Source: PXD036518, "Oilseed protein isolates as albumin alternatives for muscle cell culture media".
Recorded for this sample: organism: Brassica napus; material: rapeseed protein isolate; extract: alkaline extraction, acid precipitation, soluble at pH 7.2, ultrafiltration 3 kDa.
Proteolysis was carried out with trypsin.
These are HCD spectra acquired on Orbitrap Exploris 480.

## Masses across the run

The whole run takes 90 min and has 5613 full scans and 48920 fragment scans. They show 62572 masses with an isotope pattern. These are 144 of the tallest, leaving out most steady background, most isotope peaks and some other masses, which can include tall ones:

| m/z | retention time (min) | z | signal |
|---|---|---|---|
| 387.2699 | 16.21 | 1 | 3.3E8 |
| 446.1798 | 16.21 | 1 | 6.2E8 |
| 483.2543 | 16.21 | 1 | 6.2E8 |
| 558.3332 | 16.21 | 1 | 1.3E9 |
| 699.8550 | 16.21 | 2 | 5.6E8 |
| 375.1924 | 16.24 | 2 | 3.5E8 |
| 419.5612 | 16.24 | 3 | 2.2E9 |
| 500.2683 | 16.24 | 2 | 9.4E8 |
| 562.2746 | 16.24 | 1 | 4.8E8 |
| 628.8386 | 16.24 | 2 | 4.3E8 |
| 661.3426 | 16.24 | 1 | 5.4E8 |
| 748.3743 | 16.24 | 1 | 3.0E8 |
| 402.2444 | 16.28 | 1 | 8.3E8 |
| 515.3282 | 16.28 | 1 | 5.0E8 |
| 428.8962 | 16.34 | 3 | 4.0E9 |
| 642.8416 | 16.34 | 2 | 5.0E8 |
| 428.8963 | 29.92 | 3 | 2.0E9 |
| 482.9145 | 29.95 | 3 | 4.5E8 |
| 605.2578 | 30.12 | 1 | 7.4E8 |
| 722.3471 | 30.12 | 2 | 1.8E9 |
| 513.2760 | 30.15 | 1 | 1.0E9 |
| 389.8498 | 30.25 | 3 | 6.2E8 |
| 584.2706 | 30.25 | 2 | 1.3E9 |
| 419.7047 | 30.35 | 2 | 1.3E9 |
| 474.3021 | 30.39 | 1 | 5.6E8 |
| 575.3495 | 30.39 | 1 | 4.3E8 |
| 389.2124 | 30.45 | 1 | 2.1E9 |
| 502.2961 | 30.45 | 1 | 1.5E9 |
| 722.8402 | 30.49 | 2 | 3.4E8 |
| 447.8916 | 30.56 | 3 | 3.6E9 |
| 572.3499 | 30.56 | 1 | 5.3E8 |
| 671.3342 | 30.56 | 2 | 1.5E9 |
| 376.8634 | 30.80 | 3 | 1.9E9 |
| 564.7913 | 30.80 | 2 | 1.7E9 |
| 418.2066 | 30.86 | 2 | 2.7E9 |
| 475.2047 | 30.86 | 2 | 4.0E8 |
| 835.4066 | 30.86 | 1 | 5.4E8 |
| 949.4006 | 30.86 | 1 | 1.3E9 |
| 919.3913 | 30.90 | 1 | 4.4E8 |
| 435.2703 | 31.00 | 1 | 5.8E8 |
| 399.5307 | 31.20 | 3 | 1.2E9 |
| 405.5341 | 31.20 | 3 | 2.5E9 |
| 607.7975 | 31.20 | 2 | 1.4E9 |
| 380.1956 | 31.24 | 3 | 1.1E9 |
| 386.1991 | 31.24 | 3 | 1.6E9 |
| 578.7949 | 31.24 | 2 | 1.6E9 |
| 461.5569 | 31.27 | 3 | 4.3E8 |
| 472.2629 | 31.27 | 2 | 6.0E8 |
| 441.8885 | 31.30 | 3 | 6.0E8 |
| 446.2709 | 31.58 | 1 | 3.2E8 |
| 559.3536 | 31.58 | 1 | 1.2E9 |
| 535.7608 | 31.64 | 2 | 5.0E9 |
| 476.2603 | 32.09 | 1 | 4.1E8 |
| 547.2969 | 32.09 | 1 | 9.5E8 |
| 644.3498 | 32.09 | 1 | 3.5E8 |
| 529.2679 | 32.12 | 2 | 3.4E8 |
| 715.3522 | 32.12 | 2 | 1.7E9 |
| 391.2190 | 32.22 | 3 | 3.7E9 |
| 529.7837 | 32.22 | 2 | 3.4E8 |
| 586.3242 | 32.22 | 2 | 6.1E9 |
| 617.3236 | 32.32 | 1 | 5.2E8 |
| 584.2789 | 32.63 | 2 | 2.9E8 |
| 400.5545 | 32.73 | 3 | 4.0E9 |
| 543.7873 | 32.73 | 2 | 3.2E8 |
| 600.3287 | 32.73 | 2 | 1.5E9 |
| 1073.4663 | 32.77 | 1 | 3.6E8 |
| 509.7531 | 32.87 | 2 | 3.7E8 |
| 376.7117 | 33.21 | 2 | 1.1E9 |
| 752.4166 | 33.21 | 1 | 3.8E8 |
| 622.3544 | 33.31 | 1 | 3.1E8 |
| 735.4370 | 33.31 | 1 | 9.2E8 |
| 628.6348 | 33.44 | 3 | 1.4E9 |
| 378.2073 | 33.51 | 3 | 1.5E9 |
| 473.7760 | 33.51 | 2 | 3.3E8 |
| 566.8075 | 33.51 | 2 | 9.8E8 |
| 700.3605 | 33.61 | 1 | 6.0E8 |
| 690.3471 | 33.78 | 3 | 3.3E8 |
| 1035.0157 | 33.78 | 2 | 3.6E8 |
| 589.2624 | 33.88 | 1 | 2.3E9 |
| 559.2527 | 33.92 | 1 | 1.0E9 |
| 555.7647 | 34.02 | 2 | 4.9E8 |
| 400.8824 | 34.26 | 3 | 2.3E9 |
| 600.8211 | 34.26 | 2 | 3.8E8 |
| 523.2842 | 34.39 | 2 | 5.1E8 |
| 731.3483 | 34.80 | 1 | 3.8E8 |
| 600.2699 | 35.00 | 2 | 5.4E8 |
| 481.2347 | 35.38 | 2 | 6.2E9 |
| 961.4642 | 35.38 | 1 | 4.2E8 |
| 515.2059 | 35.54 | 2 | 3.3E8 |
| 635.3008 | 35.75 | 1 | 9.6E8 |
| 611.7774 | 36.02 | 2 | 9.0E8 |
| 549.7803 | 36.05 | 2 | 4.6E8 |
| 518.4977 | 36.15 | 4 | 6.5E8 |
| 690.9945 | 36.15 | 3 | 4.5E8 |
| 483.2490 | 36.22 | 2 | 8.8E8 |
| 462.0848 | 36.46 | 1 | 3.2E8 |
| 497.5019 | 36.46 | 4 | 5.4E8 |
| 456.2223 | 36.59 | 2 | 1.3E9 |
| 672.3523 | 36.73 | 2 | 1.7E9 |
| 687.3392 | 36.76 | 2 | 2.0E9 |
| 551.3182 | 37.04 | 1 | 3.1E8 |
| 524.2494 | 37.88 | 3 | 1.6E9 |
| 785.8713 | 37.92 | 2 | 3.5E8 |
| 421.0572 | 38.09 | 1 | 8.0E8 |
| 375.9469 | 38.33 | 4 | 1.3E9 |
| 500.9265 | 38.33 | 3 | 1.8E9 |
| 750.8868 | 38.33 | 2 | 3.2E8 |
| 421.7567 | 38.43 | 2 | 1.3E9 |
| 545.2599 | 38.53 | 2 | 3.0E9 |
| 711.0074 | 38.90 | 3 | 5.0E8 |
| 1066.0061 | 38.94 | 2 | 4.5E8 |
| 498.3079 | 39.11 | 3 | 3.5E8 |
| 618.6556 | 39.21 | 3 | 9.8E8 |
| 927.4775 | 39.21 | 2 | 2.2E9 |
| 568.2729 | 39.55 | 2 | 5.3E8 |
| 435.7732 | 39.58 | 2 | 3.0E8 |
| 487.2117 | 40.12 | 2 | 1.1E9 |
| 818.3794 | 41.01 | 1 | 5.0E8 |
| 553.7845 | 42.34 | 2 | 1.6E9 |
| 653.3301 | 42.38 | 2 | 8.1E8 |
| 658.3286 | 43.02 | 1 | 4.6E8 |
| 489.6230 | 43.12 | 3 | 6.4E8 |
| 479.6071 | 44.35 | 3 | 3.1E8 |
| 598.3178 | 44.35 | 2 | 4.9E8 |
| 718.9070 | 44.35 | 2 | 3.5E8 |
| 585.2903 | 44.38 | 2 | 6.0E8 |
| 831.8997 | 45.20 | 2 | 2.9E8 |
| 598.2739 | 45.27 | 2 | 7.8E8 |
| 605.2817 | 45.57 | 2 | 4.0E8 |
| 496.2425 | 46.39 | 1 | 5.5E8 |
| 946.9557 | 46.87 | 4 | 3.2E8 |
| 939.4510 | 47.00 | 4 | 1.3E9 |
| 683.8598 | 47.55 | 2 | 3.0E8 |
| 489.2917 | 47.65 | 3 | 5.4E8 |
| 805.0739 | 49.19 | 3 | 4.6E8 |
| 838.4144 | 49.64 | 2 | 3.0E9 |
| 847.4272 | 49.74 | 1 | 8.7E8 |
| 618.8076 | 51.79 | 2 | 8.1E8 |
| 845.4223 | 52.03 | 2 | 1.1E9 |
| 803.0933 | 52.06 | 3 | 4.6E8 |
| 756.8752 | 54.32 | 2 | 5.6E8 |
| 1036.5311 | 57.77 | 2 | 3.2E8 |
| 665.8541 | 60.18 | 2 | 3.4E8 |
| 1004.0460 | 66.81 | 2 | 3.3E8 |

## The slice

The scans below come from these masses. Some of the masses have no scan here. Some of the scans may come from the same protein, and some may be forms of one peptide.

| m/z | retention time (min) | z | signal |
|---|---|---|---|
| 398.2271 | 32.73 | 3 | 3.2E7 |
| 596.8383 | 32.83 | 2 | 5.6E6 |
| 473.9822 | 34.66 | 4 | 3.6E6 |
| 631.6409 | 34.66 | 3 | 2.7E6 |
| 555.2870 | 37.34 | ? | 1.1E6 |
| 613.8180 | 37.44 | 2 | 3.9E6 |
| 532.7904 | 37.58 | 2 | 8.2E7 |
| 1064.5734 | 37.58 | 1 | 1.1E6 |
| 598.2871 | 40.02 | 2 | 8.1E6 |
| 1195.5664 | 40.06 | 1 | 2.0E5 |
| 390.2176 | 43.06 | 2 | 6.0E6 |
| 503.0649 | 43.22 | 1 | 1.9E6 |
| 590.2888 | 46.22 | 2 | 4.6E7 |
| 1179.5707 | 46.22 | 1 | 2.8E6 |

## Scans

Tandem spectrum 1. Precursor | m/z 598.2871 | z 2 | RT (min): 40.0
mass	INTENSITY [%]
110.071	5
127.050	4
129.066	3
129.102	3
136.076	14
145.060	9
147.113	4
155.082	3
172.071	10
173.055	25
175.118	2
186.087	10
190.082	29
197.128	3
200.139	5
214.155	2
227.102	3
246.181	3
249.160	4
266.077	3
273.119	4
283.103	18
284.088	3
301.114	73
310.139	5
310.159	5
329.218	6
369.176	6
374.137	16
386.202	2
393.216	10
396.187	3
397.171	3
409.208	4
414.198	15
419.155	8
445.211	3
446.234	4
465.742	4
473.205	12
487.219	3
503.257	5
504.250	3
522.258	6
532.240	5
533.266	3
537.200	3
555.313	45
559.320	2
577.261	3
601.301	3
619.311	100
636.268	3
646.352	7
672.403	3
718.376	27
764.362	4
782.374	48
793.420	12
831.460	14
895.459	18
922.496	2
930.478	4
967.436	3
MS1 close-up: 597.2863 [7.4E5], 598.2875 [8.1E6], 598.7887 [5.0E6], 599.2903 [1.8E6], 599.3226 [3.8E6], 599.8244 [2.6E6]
Top hit: DGQLYPEM[Oxidation]VK
Certainty: near certain
Fragment matches: y1-H2O 129.102, Y immonium 136.076, a2 145.060, y1 147.113, b2 173.055, int. GQ 186.087, int. PE 227.102, y2 246.181, a3 273.119, b3-H2O 283.103, b3-NH3 284.088, b3 301.114, y5^2 310.159, y3-CH4SO 329.218, int. PEM[Oxidation] 374.137, a4 386.202, y3 393.216, b4-H2O 396.187, b4-NH3 397.171, b4 414.198, int. PEM[Oxidation]V 473.205, y8-H2O^2 503.257, y4-H2O 504.250, y4 522.258, int. YPEM[Oxidation] 537.200, y5-CH4SO 555.313, b5 577.261, y5-H2O 601.301, y5 619.311, y6-CH4SO 718.376, y6-H2O 764.362, y6 782.374, y7-CH4SO 831.460, y7 895.459

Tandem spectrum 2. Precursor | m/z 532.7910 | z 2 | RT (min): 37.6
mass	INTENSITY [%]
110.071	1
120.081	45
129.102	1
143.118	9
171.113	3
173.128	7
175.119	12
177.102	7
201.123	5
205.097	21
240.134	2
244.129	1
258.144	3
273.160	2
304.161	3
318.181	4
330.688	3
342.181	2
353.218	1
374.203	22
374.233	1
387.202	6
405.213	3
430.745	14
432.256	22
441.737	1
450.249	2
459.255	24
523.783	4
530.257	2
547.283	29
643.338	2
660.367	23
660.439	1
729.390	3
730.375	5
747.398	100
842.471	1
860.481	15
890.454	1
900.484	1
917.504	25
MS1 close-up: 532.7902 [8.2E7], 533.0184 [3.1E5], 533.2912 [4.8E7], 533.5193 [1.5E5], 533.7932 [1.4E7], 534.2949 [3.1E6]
Top hit: FGISIDKER
Certainty: near certain
Fragment matches: F immonium 120.081, int. GI-CO 143.118, int. GI 171.113, int. IS-CO 173.128, y1 175.119, a2 177.102, int. IS 201.123, b2 205.097, int. KE-H2O 240.134, int. DK 244.129, int. KE 258.144, y2 304.161, b3 318.181, y5^2 330.688, y6^2 374.203, b4-H2O 387.202, b4 405.213, y7^2 430.745, y3 432.256, y8-H2O^2 450.249, y8^2 459.255, precursor-H2O^2 523.783, y4-NH3 530.257, y4 547.283, y5-NH3 643.338, y5 660.367, y6-H2O 729.390, y6-NH3 730.375, y6 747.398, y7-H2O 842.471, y7 860.481, b8 890.454, y8-NH3 900.484, y8 917.504

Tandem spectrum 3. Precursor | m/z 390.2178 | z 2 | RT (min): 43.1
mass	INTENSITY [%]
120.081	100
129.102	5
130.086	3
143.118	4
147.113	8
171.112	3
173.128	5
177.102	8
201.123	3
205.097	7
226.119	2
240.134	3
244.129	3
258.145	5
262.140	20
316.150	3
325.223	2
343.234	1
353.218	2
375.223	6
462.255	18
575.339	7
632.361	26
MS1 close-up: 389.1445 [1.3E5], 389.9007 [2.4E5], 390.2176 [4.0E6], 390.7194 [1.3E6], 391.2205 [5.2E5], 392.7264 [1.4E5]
Relative to scan 2, this peptide measures about 285.15 Da lighter. The peaks in common include that scan's b2. Shifted by that mass: that scan's y3 to 147.113 (y1 here), y4 to 262.140 (y2 here), y5 to 375.223 (y3 here), y6 to 462.255 (y4 here), y7 to 575.339 (y5 here).
Top hit: FGISIDK
Certainty: near certain
Fragment matches: F immonium 120.081, y1-H2O 129.102, y1-NH3 130.086, int. GI-CO 143.118, y1 147.113, int. GI 171.112, int. IS-CO 173.128, a2 177.102, int. IS 201.123, b2 205.097, int. GIS-H2O 240.134, y2-H2O 244.129, int. GIS 258.145, y2 262.140, int. SID 316.150, y3 375.223, y4 462.255, y5 575.339, y6 632.361

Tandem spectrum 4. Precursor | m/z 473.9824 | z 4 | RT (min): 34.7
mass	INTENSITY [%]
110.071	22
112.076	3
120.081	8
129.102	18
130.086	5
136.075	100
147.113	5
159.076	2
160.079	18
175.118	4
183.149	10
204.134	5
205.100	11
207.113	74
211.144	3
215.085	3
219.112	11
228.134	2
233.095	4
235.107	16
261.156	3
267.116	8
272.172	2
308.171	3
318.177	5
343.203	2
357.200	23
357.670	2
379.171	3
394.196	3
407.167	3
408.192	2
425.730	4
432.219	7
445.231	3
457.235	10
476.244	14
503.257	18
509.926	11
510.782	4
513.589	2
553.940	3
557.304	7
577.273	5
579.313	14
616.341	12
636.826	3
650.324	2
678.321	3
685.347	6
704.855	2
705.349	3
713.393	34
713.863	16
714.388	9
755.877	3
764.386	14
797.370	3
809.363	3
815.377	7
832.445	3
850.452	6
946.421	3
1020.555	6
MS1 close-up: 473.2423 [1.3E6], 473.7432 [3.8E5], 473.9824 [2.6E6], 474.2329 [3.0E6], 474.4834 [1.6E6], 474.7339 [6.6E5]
Top hit: AYMTGPDHGIHPLANGGGK
Certainty: near certain
Fragment matches: H immonium 110.071, y1-H2O 129.102, y1-NH3 130.086, Y immonium 136.075, y1 147.113, int. TG 159.076, int. PL-CO 183.149, y2 204.134, int. MT-CO 205.100, a2 207.113, int. PL 211.144, int. MT-H2O 215.085, int. MT 233.095, b2 235.107, y3 261.156, int. HGI 308.171, y4 318.177, y8^2 357.200, int. GPDH 407.167, y9^2 425.730, y5 432.219, int. HGIH 445.231, y14^3 457.235, y15^3 476.244, y6 503.257, y16^3 509.926, y11^2 510.782, y12^2 579.313, y7 616.341, y13^2 636.826, y14^2 685.347, y15-H2O^2 704.855, y15-NH3^2 705.349, y8 713.393, y15^2 713.863, y16-NH3^2 755.877, y16^2 764.386, y9 850.452, y11 1020.555

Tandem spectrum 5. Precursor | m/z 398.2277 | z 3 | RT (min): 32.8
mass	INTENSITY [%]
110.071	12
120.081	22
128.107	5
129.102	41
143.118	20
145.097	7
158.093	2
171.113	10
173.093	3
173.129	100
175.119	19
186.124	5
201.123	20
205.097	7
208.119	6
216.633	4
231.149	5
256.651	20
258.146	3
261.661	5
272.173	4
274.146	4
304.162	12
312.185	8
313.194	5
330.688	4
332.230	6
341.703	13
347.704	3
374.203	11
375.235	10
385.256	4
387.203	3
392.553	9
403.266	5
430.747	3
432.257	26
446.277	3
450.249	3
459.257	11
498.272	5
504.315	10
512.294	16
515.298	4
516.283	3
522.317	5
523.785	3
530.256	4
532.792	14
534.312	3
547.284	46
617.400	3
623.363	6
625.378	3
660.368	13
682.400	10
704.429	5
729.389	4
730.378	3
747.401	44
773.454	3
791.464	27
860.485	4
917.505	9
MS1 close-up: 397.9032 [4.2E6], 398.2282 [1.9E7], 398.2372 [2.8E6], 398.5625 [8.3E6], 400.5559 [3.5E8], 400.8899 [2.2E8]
Against scan 2, the neutral mass is about 128.09 Da heavier. The peaks in common include scan 2's y5, y5^2, y6, y6^2, y7, y7^2, y8 and y8^2. Shifted by that mass: that scan's b3 to 446.277 (b4 here).
Top hit: KFGISIDKER
Certainty: near certain
Fragment matches: F immonium 120.081, int. GI-CO 143.118, y1-NH3 158.093, int. GI 171.113, y1 175.119, int. FG 205.097, y3-NH3^2 208.119, y3^2 216.633, int. KE 258.146, y4^2 274.146, y2 304.162, y5^2 330.688, y6^2 374.203, precursor-NH3^3 392.553, y7^2 430.747, y3 432.257, b4 446.277, y8-H2O^2 450.249, y8^2 459.257, b5-H2O 515.298, b5-NH3 516.283, y9-H2O^2 523.785, y4-NH3 530.256, y9^2 532.792, y4 547.284, y5 660.368, y6-H2O 729.389, y6-NH3 730.378, y6 747.401, y7 860.485, y8 917.505
Apparently also in the isolation window: TVTVSSLTAGKK (3+, m/z 397.90): b2 201.123, y3 332.230, y4 403.266, y5 504.315, y6 617.400, y7 704.429, y8 791.464

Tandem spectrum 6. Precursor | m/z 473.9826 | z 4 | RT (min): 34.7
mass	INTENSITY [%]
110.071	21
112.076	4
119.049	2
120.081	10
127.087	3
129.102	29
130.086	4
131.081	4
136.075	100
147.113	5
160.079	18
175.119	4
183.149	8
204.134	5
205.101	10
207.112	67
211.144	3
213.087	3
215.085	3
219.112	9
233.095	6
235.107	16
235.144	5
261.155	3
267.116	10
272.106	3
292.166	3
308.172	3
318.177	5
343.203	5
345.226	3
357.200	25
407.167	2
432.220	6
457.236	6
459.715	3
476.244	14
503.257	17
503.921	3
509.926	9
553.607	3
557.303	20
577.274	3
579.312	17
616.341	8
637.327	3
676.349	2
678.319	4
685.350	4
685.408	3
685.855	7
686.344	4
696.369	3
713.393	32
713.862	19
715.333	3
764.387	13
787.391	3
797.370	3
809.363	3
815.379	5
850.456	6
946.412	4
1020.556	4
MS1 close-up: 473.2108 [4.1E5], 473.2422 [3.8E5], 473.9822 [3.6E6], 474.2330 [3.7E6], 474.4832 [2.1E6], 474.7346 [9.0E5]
The same precursor as scan 4 and at about the same time. The peaks in common include that scan's y11, y12^2, y14^2, y14^3, y15^2, y15^3, y16^2 and y16^3.
Top hit: AYMTGPDHGIHPLANGGGK
Certainty: near certain
Fragment matches: H immonium 110.071, y1-H2O 129.102, y1-NH3 130.086, y3^2 131.081, Y immonium 136.075, y1 147.113, int. PL-CO 183.149, y2 204.134, int. MT-CO 205.101, a2 207.112, int. PL 211.144, int. PD 213.087, int. MT-H2O 215.085, int. MT 233.095, b2 235.107, y3 261.155, int. HGI 308.172, y4 318.177, y8^2 357.200, int. GPDH 407.167, y5 432.220, y14^3 457.236, y15^3 476.244, y6 503.257, y16^3 509.926, y17^3 553.607, y12^2 579.312, y7 616.341, y14-H2O^2 676.349, y14^2 685.350, y14^2 iso1 685.855, y8-NH3 696.369, y8 713.393, y15^2 713.862, y16^2 764.387, y9 850.456, y11 1020.556

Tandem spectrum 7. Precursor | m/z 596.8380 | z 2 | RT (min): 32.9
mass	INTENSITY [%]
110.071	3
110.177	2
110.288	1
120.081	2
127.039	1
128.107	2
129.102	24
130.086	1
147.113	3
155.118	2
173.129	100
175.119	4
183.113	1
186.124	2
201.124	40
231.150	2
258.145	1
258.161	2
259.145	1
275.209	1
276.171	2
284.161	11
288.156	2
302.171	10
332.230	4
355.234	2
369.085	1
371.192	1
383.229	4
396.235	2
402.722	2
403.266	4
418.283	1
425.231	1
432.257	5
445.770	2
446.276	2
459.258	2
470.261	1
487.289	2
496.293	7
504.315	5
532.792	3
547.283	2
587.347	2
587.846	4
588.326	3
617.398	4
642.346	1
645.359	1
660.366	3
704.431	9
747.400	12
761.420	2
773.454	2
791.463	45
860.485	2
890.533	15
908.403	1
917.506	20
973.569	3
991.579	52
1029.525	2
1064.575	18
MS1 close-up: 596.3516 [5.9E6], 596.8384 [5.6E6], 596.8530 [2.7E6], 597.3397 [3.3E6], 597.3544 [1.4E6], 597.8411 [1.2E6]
The same neutral mass as scan 5, in a different charge state and at about the same time. Recurring here: scan 5's y3, y4, y5, y6, y7, y8, y8^2 and y9^2.
Top hit: KFGISIDKER
Certainty: near certain
Fragment matches: F immonium 120.081, y1 175.119, b2-H2O 258.161, b2-NH3 259.145, b2 276.171, a4 418.283, y3 432.257, b4 446.276, y8^2 459.258, y9^2 532.792, y4 547.283, precursor-NH3^2 588.326, y5 660.366, y6 747.400, b7 761.420, y7 860.485, y8 917.506, y9 1064.575
Apparently also in the isolation window: TVTVSSLTAGKK (2+, m/z 596.35): y1 147.113, b2 201.124, y2 275.209, b3 302.171, y3 332.230, y4 403.266, y5 504.315, y6 617.398, y7 704.431, y8 791.463, y9 890.533, y10 991.579

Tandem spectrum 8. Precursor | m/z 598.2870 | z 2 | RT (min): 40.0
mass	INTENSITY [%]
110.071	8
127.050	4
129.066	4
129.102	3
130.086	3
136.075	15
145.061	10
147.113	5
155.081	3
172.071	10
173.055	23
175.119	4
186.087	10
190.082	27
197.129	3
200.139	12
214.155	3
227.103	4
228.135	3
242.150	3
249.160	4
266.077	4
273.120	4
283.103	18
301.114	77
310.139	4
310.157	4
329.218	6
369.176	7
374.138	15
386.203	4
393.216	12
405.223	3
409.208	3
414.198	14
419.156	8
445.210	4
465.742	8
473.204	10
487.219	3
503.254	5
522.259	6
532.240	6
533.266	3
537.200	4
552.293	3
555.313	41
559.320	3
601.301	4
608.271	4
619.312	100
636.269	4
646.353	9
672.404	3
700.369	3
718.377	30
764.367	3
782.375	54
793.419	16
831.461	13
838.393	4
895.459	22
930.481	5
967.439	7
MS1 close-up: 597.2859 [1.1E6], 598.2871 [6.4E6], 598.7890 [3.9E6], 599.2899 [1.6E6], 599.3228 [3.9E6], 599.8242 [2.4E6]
Same precursor as scan 1 and at about the same time. The peaks in common include scan 1's b4, y1, y3, y4, y5, y5^2, y6 and y7.
Top hit: DGQLYPEM[Oxidation]VK
Certainty: near certain
Fragment matches: y1-H2O 129.102, y1-NH3 130.086, Y immonium 136.075, a2 145.061, y1 147.113, b2 173.055, int. GQ 186.087, int. QL-CO 214.155, int. PE 227.103, int. QL 242.150, a3 273.120, b3-H2O 283.103, b3 301.114, y5^2 310.157, y3-CH4SO 329.218, int. PEM[Oxidation] 374.138, a4 386.203, y3 393.216, b4 414.198, int. PEM[Oxidation]V 473.204, y8-H2O^2 503.254, y4 522.259, int. YPEM[Oxidation] 537.200, y5-CH4SO 555.313, y5-H2O 601.301, y5 619.312, y6-CH4SO 718.377, y6-H2O 764.367, y6 782.375, y7-CH4SO 831.461, y7 895.459

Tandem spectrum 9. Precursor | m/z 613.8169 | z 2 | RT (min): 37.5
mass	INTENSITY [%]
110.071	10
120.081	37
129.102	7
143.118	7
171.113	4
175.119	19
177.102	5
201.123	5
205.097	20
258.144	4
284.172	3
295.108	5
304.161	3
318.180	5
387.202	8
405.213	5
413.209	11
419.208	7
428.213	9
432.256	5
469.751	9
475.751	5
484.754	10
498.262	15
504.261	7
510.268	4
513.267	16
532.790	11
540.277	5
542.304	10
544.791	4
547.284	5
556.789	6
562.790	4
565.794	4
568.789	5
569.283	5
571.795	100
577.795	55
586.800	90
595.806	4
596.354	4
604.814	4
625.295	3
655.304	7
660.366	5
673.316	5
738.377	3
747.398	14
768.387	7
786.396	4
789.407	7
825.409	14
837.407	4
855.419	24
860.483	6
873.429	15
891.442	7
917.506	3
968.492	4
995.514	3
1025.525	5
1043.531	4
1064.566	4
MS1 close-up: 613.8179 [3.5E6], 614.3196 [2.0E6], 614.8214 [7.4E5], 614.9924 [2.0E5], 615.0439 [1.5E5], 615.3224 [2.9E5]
Top hit: no peptide assigned

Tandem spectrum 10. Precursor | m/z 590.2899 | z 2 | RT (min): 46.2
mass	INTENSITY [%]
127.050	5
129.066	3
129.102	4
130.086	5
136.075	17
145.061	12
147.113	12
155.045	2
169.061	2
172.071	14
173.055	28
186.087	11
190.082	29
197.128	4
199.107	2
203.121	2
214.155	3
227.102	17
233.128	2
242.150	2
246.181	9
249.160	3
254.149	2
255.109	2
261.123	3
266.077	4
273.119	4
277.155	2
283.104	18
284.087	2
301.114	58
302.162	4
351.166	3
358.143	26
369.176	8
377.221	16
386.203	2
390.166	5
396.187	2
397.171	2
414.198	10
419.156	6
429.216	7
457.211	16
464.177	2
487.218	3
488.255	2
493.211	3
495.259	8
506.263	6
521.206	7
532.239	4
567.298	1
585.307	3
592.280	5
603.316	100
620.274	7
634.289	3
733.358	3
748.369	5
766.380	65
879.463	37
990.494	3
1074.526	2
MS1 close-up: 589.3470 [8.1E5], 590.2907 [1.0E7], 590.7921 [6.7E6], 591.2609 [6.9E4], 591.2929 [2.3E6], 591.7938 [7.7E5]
Against scan 8, this peptide measures about 15.99 Da lighter. The peaks in common include that scan's b2, b3, b4 and y1. Moved by the same mass, divided by the ion's charge: scan 8's y3 to 377.221, y4 to 506.263, y5 to 603.316, y5^2 to 302.162, y6 to 766.380.
Top hit: DGQLYPEMVK
Certainty: near certain
Fragment matches: y1-H2O 129.102, y1-NH3 130.086, Y immonium 136.075, a2 145.061, y1 147.113, b2-H2O 155.045, b2 173.055, int. GQ 186.087, int. PE-CO 199.107, int. QL-CO 214.155, int. PE 227.102, int. YP-CO 233.128, int. QL 242.150, y2 246.181, int. LY-CO 249.160, int. YP 261.123, a3 273.119, int. LY 277.155, b3-H2O 283.104, b3-NH3 284.087, b3 301.114, y5^2 302.162, int. PEM 358.143, y3 377.221, a4 386.203, int. YPE 390.166, b4-H2O 396.187, b4-NH3 397.171, b4 414.198, int. PEMV 457.211, y4-H2O 488.255, y8-H2O^2 495.259, y4 506.263, int. YPEM 521.206, y5-H2O 585.307, y5 603.316, y6-H2O 748.369, y6 766.380, y7 879.463, y8-NH3 990.494

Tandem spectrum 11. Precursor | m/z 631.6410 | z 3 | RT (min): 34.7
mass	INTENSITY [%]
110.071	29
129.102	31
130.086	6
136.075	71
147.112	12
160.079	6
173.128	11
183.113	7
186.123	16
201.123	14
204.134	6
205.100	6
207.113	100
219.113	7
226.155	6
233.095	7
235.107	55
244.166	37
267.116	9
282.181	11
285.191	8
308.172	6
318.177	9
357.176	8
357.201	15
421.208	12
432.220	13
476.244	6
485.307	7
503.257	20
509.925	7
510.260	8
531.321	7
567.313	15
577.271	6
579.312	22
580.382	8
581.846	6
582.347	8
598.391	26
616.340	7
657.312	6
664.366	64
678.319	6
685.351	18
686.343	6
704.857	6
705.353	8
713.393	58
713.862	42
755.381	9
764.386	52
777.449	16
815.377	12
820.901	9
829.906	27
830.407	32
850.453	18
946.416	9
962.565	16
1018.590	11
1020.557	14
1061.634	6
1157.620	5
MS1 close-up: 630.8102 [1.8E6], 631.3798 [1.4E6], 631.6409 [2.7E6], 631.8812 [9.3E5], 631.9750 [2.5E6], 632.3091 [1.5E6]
The same neutral mass as scan 6, in a different charge state and at about the same time. Shared peaks include scan 6's y8^2, y9, y11, y12^2, y14^2, y15^2, y16^2 and y16^3.
Top hit: AYMTGPDHGIHPLANGGGK
Certainty: near certain
Fragment matches: H immonium 110.071, y1-H2O 129.102, y1-NH3 130.086, Y immonium 136.075, y1 147.112, y2-H2O 186.123, y2 204.134, int. MT-CO 205.100, a2 207.113, int. MT 233.095, b2 235.107, int. PLA 282.181, int. HGI 308.172, y4 318.177, y8^2 357.201, y5 432.220, y6 503.257, y16^3 509.925, y16^3 iso1 510.260, y12^2 579.312, y7 616.340, int. PDHGIH 657.312, y14^2 685.351, y15-H2O^2 704.857, y15-NH3^2 705.353, y8 713.393, y15^2 713.862, y16-H2O^2 755.381, y16^2 764.386, y17-H2O^2 820.901, y17^2 829.906, y17^2 iso1 830.407, y9 850.453, y11 1020.557, y12 1157.620
Apparently also in the isolation window: VTVGKLPPPEPK (2+, m/z 631.38): b2 201.123, y2 244.166, b5 485.307, y5 567.313, b6 598.391, y6 664.366, y7 777.449, y9 962.565, b10 1018.590, y10 1061.634

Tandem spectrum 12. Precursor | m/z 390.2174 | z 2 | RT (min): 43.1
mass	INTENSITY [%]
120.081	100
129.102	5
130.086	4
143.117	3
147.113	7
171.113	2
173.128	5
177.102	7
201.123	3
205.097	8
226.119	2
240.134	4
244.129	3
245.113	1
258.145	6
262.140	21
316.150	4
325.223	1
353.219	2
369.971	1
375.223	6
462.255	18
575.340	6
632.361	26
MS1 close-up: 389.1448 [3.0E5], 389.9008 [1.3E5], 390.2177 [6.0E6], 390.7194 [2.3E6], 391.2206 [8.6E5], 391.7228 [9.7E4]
The same precursor as scan 3 and at about the same time. Recurring here: scan 3's b2, y1, y2, y3, y4, y5 and y6.
Top hit: FGISIDK
Certainty: near certain
Fragment matches: F immonium 120.081, y1-H2O 129.102, y1-NH3 130.086, int. GI-CO 143.117, y1 147.113, int. GI 171.113, int. IS-CO 173.128, a2 177.102, int. IS 201.123, b2 205.097, int. GIS-H2O 240.134, y2-H2O 244.129, y2-NH3 245.113, int. GIS 258.145, y2 262.140, int. SID 316.150, y3 375.223, y4 462.255, y5 575.340, y6 632.361

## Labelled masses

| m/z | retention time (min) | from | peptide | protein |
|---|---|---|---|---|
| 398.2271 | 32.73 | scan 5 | KFGISIDKER | BnaC05g03600D protein (A0A078FAS4) |
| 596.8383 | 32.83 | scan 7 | KFGISIDKER | BnaC05g03600D protein (A0A078FAS4) |
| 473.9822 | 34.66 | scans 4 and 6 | AYMTGPDHGIHPLANGGGK | BnaC05g03600D protein (A0A078FAS4) |
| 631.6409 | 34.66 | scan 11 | AYMTGPDHGIHPLANGGGK | BnaC05g03600D protein (A0A078FAS4) |
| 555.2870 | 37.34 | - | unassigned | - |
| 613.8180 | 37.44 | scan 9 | unassigned | - |
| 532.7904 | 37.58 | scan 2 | FGISIDKER | BnaC05g03600D protein (A0A078FAS4) |
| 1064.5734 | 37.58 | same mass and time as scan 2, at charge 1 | FGISIDKER | BnaC05g03600D protein (A0A078FAS4) |
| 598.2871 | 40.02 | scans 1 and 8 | DGQLYPEM[Oxidation]VK | BnaC05g03600D protein (A0A078FAS4) |
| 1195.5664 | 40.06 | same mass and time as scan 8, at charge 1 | DGQLYPEM[Oxidation]VK | BnaC05g03600D protein (A0A078FAS4) |
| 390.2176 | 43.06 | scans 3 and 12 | FGISIDK | BnaC05g03600D protein (A0A078FAS4) |
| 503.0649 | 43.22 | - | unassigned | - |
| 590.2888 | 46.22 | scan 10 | DGQLYPEMVK | BnaC05g03600D protein (A0A078FAS4) |
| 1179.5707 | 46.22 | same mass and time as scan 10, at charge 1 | DGQLYPEMVK | BnaC05g03600D protein (A0A078FAS4) |

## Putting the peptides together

- Scans 1, 2, 3, 4, 5, 6, 7, 8, 10, 11 and 12: 5 peptides of BnaC05g03600D protein (BnaC05g03600D, A0A078FAS4). These scans cover residues 174-183, 188-197 and 201-219 of its 241 residues.